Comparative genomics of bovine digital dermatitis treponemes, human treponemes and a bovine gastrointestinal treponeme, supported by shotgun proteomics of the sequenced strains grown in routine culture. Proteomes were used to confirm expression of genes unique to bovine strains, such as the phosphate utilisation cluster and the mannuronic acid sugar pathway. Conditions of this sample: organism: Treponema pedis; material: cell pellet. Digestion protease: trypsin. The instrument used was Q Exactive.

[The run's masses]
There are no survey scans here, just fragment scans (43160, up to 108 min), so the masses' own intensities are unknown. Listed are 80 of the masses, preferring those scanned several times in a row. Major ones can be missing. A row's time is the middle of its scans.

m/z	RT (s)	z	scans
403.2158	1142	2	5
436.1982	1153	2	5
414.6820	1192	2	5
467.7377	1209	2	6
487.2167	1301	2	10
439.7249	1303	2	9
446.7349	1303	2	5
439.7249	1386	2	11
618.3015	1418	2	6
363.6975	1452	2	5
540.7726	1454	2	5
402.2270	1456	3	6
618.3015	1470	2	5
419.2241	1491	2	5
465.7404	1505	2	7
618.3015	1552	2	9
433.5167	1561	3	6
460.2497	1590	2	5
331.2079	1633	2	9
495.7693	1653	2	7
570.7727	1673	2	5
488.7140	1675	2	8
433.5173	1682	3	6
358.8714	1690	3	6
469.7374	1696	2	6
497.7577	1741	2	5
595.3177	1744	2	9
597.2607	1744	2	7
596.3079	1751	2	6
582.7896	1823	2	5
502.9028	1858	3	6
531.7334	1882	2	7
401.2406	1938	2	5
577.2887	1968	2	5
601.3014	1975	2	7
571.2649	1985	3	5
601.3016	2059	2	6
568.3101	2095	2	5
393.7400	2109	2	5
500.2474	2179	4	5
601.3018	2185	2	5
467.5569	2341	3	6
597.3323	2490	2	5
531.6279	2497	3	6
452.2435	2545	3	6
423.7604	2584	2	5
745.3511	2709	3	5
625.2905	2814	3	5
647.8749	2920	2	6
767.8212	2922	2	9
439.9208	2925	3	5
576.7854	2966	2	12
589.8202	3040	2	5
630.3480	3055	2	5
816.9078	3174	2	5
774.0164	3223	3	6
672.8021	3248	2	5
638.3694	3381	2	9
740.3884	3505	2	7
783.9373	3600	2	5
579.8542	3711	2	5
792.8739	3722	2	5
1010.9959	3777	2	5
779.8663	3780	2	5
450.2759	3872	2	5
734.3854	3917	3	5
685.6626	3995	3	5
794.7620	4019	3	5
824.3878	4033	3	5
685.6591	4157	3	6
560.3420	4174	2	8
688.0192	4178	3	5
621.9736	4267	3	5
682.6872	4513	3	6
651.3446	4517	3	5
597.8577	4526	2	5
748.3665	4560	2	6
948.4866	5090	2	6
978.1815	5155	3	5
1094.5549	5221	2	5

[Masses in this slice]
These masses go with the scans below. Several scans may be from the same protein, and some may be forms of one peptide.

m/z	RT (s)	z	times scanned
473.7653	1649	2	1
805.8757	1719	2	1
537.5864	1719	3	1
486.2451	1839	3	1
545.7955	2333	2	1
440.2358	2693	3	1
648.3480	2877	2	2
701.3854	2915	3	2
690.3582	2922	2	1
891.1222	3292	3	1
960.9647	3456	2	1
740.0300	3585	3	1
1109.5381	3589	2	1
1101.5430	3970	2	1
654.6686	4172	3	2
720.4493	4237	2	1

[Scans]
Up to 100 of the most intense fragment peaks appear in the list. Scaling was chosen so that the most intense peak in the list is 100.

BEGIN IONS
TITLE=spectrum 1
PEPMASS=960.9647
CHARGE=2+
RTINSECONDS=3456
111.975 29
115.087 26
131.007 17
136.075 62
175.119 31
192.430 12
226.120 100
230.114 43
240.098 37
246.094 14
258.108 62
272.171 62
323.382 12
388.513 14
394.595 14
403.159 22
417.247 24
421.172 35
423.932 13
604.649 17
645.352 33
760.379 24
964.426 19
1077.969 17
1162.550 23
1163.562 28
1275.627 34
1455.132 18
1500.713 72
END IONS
Candidate: QEYPQLSLSDDLDIER
Probability: 99%
Lower-ranked matches: none close
Protein: Uncharacterized protein (TPE_0394, S5ZS52, Treponema pedis)
Assignments:
175.119: y1+
417.247: y3+
645.352: y5+
760.379: y6+
1162.550: y10+
1275.627: y11+
258.108: b2+
421.172: b3+
240.098: b2-H2O+
403.159: b3-H2O+
230.114: a2+
226.120: int PQ
136.075: immonium Y
1163.562: y10+ 13C

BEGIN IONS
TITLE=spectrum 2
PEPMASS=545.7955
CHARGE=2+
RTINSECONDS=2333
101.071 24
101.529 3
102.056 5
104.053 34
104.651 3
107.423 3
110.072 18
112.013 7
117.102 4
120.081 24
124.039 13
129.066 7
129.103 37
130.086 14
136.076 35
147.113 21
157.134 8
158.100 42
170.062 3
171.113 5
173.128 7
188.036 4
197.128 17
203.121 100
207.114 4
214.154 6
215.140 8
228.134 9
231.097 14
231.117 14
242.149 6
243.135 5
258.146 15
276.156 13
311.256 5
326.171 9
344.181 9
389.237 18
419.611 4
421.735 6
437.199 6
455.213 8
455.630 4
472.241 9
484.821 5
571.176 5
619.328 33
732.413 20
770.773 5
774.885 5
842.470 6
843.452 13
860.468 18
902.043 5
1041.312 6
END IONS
Candidate: MVQITELEK
Probability: 99%
Lower-ranked matches: none close
Protein: Uncharacterized protein (TPE_0394, S5ZS52, Treponema pedis)
Assignments:
147.113: y1+
276.156: y2+
389.237: y3+
619.328: y5+
732.413: y6+
860.468: y7+
231.117: b2+
129.103: y1-H2O+
130.086: y1-NH3+
258.146: y2-H2O+
842.470: y7-H2O+
843.452: y7-NH3+
421.735: y7-H2O++
203.121: a2+
197.128: int IT-H2O
214.154: int QI-CO
215.140: int IT
228.134: int VQ
231.097: int TE
242.149: int QI
243.135: int EL
326.171: int ITE-H2O
344.181: int ITE
472.241: int QITE
101.071: immonium Q
102.056: immonium E
104.053: immonium M

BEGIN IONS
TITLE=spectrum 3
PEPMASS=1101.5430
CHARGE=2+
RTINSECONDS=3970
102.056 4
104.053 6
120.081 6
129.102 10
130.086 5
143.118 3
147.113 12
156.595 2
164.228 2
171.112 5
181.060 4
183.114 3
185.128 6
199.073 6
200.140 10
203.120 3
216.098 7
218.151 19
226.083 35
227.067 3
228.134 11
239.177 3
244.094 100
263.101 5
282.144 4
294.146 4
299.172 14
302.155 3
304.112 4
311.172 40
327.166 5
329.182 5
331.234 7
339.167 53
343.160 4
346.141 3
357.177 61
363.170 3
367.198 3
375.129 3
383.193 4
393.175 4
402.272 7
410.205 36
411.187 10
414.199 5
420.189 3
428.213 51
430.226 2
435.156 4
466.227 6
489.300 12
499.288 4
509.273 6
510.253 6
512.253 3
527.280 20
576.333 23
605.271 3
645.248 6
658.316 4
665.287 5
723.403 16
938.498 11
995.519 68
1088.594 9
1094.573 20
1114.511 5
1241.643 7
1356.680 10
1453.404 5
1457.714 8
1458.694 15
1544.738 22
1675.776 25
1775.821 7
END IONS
Candidate: ENIAVMSTDFVGSQFSSALAK
Probability: 99%
Lower-ranked matches: none close
Protein: Protein-export membrane protein SecF (secF, S6A921, Treponema pedis)
Assignments:
147.113: y1+
218.151: y2+
331.234: y3+
402.272: y4+
489.300: y5+
576.333: y6+
723.403: y7+
938.498: y9+
995.519: y10+
1094.573: y11+
1241.643: y12+
1356.680: y13+
1457.714: y14+
1544.738: y15+
1675.776: y16+
244.094: b2+
357.177: b3+
428.213: b4+
527.280: b5+
658.316: b6+
129.102: y1-H2O+
130.086: y1-NH3+
200.140: y2-H2O+
226.083: b2-H2O+
227.067: b2-NH3+
339.167: b3-H2O+
410.205: b4-H2O+
411.187: b4-NH3+
509.273: b5-H2O+
510.253: b5-NH3+
102.056: a1+
216.098: a2+
329.182: a3+
499.288: a5+
143.118: int AV-CO
171.112: int AV
185.128: int IA
228.134: int NI
263.101: int DF
299.172: int NIA
302.155: int AVM
304.112: int STD
393.175: int FSSA
420.189: int GSQF
435.156: int MSTD
104.053: immonium M
120.081: immonium F

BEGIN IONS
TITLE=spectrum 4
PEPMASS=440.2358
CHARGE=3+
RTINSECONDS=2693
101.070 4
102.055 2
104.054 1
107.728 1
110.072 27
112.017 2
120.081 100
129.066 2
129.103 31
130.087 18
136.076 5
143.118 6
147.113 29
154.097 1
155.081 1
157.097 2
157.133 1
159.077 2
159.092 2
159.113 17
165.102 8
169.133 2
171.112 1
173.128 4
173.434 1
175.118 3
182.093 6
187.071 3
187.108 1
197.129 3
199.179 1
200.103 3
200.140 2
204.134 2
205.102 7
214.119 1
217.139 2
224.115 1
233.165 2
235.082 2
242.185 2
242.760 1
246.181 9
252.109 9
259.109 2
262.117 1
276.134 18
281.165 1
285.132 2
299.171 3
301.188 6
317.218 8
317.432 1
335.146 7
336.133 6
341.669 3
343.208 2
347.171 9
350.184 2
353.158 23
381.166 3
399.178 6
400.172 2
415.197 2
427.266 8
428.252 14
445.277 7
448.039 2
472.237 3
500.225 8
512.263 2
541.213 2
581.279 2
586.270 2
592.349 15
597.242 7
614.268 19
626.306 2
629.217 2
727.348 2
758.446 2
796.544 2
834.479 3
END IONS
Candidate: TNHFNIFQAVK
Probability: 99%
Lower-ranked matches: none close
Protein: Uncharacterized protein (TPE_0394, S5ZS52, Treponema pedis)
Assignments:
147.113: y1+
246.181: y2+
317.218: y3+
159.113: y3++
445.277: y4+
592.349: y5+
353.158: b3+
500.225: b4+
614.268: b5+
727.348: b6+
129.103: y1-H2O+
130.087: y1-NH3+
427.266: y4-H2O+
428.252: y4-NH3+
335.146: b3-H2O+
336.133: b3-NH3+
597.242: b5-NH3+
586.270: a5+
143.118: int AV-CO
171.112: int AV
200.103: int QA
224.115: int NH-CO
252.109: int NH
262.117: int FN
276.134: int FQ
299.171: int QAV
347.171: int FQA
399.178: int NHF
512.263: int HFNI
101.070: immonium Q
110.072: immonium H
120.081: immonium F

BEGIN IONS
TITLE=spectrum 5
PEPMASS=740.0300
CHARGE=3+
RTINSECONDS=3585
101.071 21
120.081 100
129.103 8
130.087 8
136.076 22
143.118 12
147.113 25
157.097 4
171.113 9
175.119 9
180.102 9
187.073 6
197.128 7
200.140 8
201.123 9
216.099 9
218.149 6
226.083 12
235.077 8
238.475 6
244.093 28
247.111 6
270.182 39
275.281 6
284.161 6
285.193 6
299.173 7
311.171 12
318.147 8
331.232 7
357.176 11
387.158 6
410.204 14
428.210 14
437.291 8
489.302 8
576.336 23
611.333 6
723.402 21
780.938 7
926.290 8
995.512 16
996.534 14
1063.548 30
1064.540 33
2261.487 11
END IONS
Relative to scan 3, this peptide measures about 16.00 Da heavier. Recurring here: that scan's b4+, y1+, y2+, y3+, y5+, y6+, y7+ and y10+.
Candidate: ENIAVM(+15.99)STDFVGSQFSSALAK
Probability: 99%
Lower-ranked matches: none close
Protein: Protein-export membrane protein SecF (secF, S6A921, Treponema pedis)
Assignments:
147.113: y1+
218.149: y2+
331.232: y3+
489.302: y5+
576.336: y6+
723.402: y7+
995.512: y10+
244.093: b2+
357.176: b3+
428.210: b4+
129.103: y1-H2O+
130.087: y1-NH3+
200.140: y2-H2O+
201.123: y2-NH3+
226.083: b2-H2O+
410.204: b4-H2O+
216.099: a2+
143.118: int AV-CO
157.097: int VG
171.113: int AV
235.077: int M(+15.99)S
247.111: int VM(+15.99)
299.173: int NIA
318.147: int AVM(+15.99)
101.071: immonium Q
120.081: immonium F

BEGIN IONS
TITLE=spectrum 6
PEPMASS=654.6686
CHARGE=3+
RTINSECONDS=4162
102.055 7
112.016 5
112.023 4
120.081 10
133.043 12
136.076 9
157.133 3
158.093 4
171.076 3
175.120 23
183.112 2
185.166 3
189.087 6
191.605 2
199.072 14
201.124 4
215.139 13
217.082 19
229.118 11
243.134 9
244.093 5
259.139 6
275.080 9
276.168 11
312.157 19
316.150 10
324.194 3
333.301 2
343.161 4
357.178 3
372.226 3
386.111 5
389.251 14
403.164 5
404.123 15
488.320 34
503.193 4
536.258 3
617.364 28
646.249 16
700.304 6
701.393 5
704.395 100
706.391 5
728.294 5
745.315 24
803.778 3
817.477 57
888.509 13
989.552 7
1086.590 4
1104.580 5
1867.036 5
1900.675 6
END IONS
Candidate: LEC(+57.02)NEVLDTALSEVLTR
Probability: 99%
Lower-ranked matches: none close
Protein: Protein-export membrane protein SecF (secF, S6A921, Treponema pedis)
Assignments:
175.120: y1+
276.168: y2+
389.251: y3+
488.320: y4+
617.364: y5+
704.395: y6+
817.477: y7+
888.509: y8+
989.552: y9+
1104.580: y10+
243.134: b2+
403.164: b3+
646.249: b5+
745.315: b6+
158.093: y1-NH3+
259.139: y2-NH3+
372.226: y3-NH3+
1086.590: y10-H2O+
728.294: b6-NH3+
215.139: a2+
183.112: int LS-H2O
189.087: int DT-CO
199.072: int DT-H2O
201.124: int LS
217.082: int DT
229.118: int EV
244.093: int NE
275.080: int C(+57.02)N
316.150: int SEV
343.161: int NEV
386.111: int EC(+57.02)N-H2O
404.123: int EC(+57.02)N
503.193: int C(+57.02)NEV
102.055: immonium E
133.043: immonium C(cam)

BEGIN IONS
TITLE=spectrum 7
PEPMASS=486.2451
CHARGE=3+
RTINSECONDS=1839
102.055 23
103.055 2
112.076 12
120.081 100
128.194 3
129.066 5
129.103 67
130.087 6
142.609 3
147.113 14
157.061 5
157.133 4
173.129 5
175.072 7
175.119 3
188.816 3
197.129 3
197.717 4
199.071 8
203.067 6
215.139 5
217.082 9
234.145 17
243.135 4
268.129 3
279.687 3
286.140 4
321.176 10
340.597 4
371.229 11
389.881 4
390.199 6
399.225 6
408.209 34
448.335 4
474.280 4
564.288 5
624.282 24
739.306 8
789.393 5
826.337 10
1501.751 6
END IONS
Candidate: LKELFSDSESSSK
Probability: 99%
Lower-ranked matches: none close
Protein: Protein-export membrane protein SecF (secF, S6A921, Treponema pedis)
Assignments:
147.113: y1+
234.145: y2+
321.176: y3+
408.209: y4+
624.282: y6+
739.306: y7+
826.337: y8+
371.229: b3+
129.103: y1-H2O+
130.087: y1-NH3+
390.199: y4-H2O+
157.061: int SS-H2O
175.072: int SS
199.071: int SE-H2O
203.067: int SD
215.139: int EL-CO
217.082: int SE
243.135: int EL
102.055: immonium E
120.081: immonium F

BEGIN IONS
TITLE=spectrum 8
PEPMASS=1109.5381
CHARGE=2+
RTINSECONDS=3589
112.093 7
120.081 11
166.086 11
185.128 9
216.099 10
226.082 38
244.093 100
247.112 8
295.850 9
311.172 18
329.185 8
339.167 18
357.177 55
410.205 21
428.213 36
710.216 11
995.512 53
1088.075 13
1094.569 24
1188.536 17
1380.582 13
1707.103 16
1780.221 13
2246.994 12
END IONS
Same neutral mass as scan 5, in a different charge state and at about the same time. Shared peaks include scan 5's b2+, b3+, b4+ and y10+.
Candidate: ENIAVM(+15.99)STDFVGSQFSSALAK
Probability: 90%
Lower-ranked matches: none close
Protein: Protein-export membrane protein SecF (secF, S6A921, Treponema pedis)
Assignments:
995.512: y10+
244.093: b2+
357.177: b3+
428.213: b4+
226.082: b2-H2O+
339.167: b3-H2O+
410.205: b4-H2O+
216.099: a2+
329.185: a3+
185.128: int IA
247.112: int VM(+15.99)
120.081: immonium F

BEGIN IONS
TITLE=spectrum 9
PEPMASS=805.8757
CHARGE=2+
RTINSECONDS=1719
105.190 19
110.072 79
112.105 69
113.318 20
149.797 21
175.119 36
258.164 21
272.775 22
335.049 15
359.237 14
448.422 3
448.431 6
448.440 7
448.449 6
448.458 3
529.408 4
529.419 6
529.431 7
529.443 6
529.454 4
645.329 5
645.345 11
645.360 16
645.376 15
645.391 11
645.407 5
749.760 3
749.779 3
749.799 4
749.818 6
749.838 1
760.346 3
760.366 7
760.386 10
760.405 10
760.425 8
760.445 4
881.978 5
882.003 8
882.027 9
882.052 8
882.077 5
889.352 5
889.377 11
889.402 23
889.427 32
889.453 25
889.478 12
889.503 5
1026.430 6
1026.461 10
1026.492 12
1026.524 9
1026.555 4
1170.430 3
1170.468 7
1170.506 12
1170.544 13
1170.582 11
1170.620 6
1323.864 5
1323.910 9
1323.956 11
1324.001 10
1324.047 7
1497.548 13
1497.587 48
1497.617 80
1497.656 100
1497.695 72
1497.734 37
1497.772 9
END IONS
Candidate: LPDDGSHEDANTALR
Probability: 99%
Lower-ranked matches: none close
Protein: Protein-export membrane protein SecF (secF, S6A921, Treponema pedis)
Assignments:
175.119: y1+
359.237: y3+
645.360: y6+
760.386: y7+
889.427: y8+
1026.492: y9+
1170.544: y11+
1497.656: y14+
110.072: immonium H

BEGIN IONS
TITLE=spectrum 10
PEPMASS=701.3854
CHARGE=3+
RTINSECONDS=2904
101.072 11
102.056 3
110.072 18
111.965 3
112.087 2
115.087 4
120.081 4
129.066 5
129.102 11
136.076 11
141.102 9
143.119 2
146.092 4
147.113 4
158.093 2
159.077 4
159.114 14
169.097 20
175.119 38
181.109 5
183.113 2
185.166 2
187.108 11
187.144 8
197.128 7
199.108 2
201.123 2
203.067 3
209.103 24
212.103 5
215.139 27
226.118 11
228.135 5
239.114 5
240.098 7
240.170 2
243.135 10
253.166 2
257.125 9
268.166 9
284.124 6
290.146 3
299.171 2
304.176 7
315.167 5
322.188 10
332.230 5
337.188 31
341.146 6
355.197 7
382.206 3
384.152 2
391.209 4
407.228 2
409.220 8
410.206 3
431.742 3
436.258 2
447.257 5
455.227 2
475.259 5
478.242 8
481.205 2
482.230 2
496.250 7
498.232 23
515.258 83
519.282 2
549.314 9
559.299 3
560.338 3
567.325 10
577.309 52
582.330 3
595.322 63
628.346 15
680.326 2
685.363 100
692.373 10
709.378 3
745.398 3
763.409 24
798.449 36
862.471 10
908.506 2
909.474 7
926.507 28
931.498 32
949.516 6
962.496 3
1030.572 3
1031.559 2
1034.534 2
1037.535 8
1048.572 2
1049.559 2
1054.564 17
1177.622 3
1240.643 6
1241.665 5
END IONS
Candidate: HALSSVPAVSVQQLGLPQDR
Probability: 99%
Lower-ranked matches: none close
Protein: Protein-export membrane protein SecF (secF, S6A921, Treponema pedis)
Assignments:
175.119: y1+
290.146: y2+
515.258: y4+
628.346: y5+
685.363: y6+
798.449: y7+
926.507: y8+
1054.564: y9+
209.103: b2+
322.188: b3+
409.220: b4+
496.250: b5+
595.322: b6+
692.373: b7+
763.409: b8+
382.206: b8++
862.471: b9+
431.742: b9++
949.516: b10+
475.259: b10++
1048.572: b11+
158.093: y1-NH3+
498.232: y4-NH3+
908.506: y8-H2O+
909.474: y8-NH3+
1037.535: y9-NH3+
304.176: b3-H2O+
391.209: b4-H2O+
478.242: b5-H2O+
745.398: b8-H2O+
931.498: b10-H2O+
1030.572: b11-H2O+
181.109: a2+
567.325: a6+
141.102: int PA-CO
159.114: int SV-CO
169.097: int PA
183.113: int LS-H2O
187.108: int SV
197.128: int VP
201.123: int LS
226.118: int PQ
228.135: int VQ
257.125: int QQ
268.166: int VPA
299.171: int QLG
315.167: int SVQ
341.146: int PQD
355.197: int SVPA
101.072: immonium Q
110.072: immonium H
112.087: immonium R-NH3

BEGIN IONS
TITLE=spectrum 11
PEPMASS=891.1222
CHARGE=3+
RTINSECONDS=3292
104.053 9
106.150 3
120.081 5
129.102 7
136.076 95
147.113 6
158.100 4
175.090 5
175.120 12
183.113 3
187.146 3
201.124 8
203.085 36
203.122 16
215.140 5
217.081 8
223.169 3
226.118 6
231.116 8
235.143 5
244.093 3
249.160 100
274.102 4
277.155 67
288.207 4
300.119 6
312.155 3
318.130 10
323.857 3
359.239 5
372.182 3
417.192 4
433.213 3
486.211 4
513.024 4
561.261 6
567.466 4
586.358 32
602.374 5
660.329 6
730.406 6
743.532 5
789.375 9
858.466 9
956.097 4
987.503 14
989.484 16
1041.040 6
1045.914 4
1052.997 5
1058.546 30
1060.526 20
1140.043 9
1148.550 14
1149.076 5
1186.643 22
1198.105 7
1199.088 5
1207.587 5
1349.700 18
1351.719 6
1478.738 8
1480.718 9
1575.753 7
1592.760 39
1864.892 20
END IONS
Candidate: LYVTDTLSSVNEYKAEQEELALR
Probability: 99%
Lower-ranked matches: none close
Protein: Uncharacterized protein (TPE_0394, S5ZS52, Treponema pedis)
Assignments:
175.120: y1+
288.207: y2+
359.239: y3+
730.406: y6+
858.466: y7+
987.503: y8+
1058.546: y9+
1186.643: y10+
1349.700: y11+
1478.738: y12+
1592.760: y13+
1148.550: y20++
1198.105: y21++
277.155: b2+
1575.753: y13-NH3+
1140.043: y20-NH3++
249.160: a2+
183.113: int VT-H2O
201.124: int VT
215.140: int TL
217.081: int TD
244.093: int NE
300.119: int TDT-H2O
318.130: int TDT
136.076: immonium Y

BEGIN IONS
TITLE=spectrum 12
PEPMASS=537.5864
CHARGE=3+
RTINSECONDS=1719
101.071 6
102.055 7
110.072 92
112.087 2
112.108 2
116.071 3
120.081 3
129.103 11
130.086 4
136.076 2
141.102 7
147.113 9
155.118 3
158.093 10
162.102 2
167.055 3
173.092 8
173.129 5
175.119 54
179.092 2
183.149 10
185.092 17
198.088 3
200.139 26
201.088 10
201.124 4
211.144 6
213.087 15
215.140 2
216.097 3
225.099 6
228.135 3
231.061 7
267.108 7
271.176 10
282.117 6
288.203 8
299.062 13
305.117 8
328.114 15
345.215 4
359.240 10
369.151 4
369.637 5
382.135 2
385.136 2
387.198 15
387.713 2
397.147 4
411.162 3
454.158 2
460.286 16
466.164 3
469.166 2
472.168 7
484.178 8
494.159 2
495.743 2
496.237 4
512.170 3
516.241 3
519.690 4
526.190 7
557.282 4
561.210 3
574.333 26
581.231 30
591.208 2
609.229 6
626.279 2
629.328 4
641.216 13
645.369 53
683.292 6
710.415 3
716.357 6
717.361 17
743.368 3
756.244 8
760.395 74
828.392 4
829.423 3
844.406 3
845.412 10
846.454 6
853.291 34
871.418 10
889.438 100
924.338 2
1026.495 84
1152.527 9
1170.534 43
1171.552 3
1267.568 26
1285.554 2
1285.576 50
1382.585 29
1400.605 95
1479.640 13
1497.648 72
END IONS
Same neutral mass as scan 9, in a different charge state and at about the same time. Recurring here: that scan's y1+, y3+, y6+, y7+, y8+, y9+ and y14+.
Candidate: LPDDGSHEDANTALR
Probability: 99%
Lower-ranked matches: none close
Protein: Protein-export membrane protein SecF (secF, S6A921, Treponema pedis)
Assignments:
175.119: y1+
288.203: y2+
359.240: y3+
460.286: y4+
574.333: y5+
645.369: y6+
760.395: y7+
889.438: y8+
1026.495: y9+
1285.576: y12+
1400.605: y13+
1497.648: y14+
211.144: b2+
158.093: y1-NH3+
271.176: y2-NH3+
743.368: y7-NH3+
1267.568: y12-H2O+
1382.585: y13-H2O+
1479.640: y14-H2O+
183.149: a2+
173.092: int TA
185.092: int PD-CO
198.088: int NT-H2O
213.087: int PD
216.097: int NT
225.099: int SH
231.061: int DD
267.108: int HE
328.114: int PDD
382.135: int HED
385.136: int PDDG
397.147: int DGSH
411.162: int GSHE
469.166: int SHED
472.168: int PDDGS
609.229: int PDDGSH
102.055: immonium E
110.072: immonium H
112.087: immonium R-NH3
Probable second peptide in the scan: NLQSIEPDR (2+), giving b2+ 228.135, y3+ 387.198, y4+ 516.241, y5+ 629.328, y6+ 716.357

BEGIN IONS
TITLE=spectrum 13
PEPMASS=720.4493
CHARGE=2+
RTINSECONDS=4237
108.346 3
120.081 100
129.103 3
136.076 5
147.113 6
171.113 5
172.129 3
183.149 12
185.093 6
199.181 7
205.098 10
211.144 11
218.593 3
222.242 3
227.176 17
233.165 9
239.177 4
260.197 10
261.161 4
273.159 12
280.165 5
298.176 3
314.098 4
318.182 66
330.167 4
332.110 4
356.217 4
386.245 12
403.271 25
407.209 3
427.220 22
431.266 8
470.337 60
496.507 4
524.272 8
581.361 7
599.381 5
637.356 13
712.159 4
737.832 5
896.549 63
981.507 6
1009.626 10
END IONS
Candidate: LGFILPSIEPIIK
Probability: 99%
Lower-ranked matches: none close
Protein: Uncharacterized protein (TPE_0394, S5ZS52, Treponema pedis)
Assignments:
147.113: y1+
260.197: y2+
470.337: y4+
599.381: y5+
896.549: y8+
1009.626: y9+
171.113: b2+
318.182: b3+
431.266: b4+
129.103: y1-H2O+
403.271: a4+
183.149: int LP-CO
185.093: int PS
199.181: int IL-CO
205.098: int GF
211.144: int LP
227.176: int IL
233.165: int FI-CO
261.161: int FI
280.165: int LPS-H2O
298.176: int LPS
330.167: int SIE
427.220: int PSIE
524.272: int PSIEP
637.356: int PSIEPI
120.081: immonium F

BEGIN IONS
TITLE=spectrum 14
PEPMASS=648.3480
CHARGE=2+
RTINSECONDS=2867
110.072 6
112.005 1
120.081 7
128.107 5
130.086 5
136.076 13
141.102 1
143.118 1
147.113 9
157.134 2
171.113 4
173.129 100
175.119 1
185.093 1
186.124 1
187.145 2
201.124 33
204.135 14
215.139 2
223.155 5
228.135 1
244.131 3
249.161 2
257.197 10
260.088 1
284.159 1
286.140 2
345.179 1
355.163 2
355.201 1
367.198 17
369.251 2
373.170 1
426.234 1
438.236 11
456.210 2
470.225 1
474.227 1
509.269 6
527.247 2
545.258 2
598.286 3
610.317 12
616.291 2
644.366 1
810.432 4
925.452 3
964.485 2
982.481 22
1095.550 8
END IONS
Candidate: SIIGDSLTAAYGK
Probability: 99%
Lower-ranked matches: none close
Protein: Protein-export membrane protein SecF (secF, S6A921, Treponema pedis)
Assignments:
147.113: y1+
204.135: y2+
367.198: y3+
438.236: y4+
509.269: y5+
610.317: y6+
810.432: y8+
925.452: y9+
982.481: y10+
1095.550: y11+
201.124: b2+
130.086: y1-NH3+
186.124: y2-H2O+
964.485: y10-H2O+
173.129: a2+
143.118: int IG-CO
171.113: int IG
187.145: int LT-CO
215.139: int LT
244.131: int TAA
260.088: int GDS
286.140: int IGD
373.170: int IGDS
136.076: immonium Y

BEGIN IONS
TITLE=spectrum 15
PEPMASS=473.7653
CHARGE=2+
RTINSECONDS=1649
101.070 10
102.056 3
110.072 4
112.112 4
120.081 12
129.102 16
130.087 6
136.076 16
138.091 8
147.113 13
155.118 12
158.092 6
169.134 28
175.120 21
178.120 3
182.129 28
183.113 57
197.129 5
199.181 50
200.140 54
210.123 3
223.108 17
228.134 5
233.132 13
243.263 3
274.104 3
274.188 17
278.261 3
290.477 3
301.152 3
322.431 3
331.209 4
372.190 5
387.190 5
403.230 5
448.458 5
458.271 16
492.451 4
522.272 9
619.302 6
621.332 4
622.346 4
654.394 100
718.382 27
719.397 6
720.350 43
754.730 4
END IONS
Candidate: LITTDEVR
Probability: 98%
Lower-ranked matches: none close
Protein: Protein-export membrane protein SecF (secF, S6A921, Treponema pedis)
Assignments:
175.120: y1+
274.188: y2+
403.230: y3+
619.302: y5+
720.350: y6+
158.092: y1-NH3+
301.152: y5-H2O++
199.181: a2+
102.056: immonium E

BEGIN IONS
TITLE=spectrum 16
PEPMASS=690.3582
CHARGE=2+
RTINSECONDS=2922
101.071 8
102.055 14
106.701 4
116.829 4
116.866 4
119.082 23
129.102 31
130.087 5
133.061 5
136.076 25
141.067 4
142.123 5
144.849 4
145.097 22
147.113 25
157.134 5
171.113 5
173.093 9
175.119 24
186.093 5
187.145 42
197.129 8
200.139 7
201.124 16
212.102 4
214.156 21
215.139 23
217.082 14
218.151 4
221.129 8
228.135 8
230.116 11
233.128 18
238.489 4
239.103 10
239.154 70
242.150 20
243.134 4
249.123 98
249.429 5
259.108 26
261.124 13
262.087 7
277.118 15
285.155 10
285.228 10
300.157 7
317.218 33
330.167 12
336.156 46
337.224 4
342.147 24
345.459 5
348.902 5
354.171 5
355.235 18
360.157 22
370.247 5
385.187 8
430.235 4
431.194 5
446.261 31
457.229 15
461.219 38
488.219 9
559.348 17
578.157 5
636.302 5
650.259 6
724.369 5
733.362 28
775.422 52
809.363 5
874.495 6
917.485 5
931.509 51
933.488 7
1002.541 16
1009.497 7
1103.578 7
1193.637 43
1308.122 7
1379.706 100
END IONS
Candidate: EFTAGVSEIEGLK
Probability: 99%
Lower-ranked matches: none close
Protein: Protein-export membrane protein SecF (secF, S6A921, Treponema pedis)
Assignments:
147.113: y1+
317.218: y3+
446.261: y4+
559.348: y5+
775.422: y7+
874.495: y8+
931.509: y9+
1002.541: y10+
1103.578: y11+
277.118: b2+
129.102: y1-H2O+
130.087: y1-NH3+
259.108: b2-H2O+
360.157: b3-H2O+
431.194: b4-H2O+
488.219: b5-H2O+
102.055: a1+
249.123: a2+
1379.706: parent+
228.135: int AGV
300.157: int IEG
330.167: int SEI

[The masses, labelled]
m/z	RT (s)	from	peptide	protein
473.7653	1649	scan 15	LITTDEVR	secF
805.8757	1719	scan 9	LPDDGSHEDANTALR	secF
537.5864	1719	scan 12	LPDDGSHEDANTALR	secF
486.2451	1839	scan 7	LKELFSDSESSSK	secF
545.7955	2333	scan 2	MVQITELEK	Uncharacterized protein (S5ZS52)
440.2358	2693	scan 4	TNHFNIFQAVK	Uncharacterized protein (S5ZS52)
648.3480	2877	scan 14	SIIGDSLTAAYGK	secF
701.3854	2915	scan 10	HALSSVPAVSVQQLGLPQDR	secF
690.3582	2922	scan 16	EFTAGVSEIEGLK	secF
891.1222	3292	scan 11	LYVTDTLSSVNEYKAEQEELALR	Uncharacterized protein (S5ZS52)
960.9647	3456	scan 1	QEYPQLSLSDDLDIER	Uncharacterized protein (S5ZS52)
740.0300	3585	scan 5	ENIAVM(+15.99)STDFVGSQFSSALAK	secF
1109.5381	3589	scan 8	ENIAVM(+15.99)STDFVGSQFSSALAK	secF
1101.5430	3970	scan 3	ENIAVMSTDFVGSQFSSALAK	secF
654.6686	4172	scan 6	LEC(+57.02)NEVLDTALSEVLTR	secF
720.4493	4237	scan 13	LGFILPSIEPIIK	Uncharacterized protein (S5ZS52)

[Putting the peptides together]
- Scans 1, 2, 4, 11 and 13: 5 peptides of Uncharacterized protein (TPE_0394, S5ZS52, Treponema pedis). These scans cover residues 1-9, 14-29, 163-185, 255-265 and 501-513 of its 520 residues.
- Scans 3, 5, 6, 7, 8, 9, 10, 12, 14, 15 and 16: 8 peptides of Protein-export membrane protein SecF (secF, S6A921, Treponema pedis). These scans cover residues 100-112, 123-135, 152-179, 185-233 and 320-336 of its 413 residues.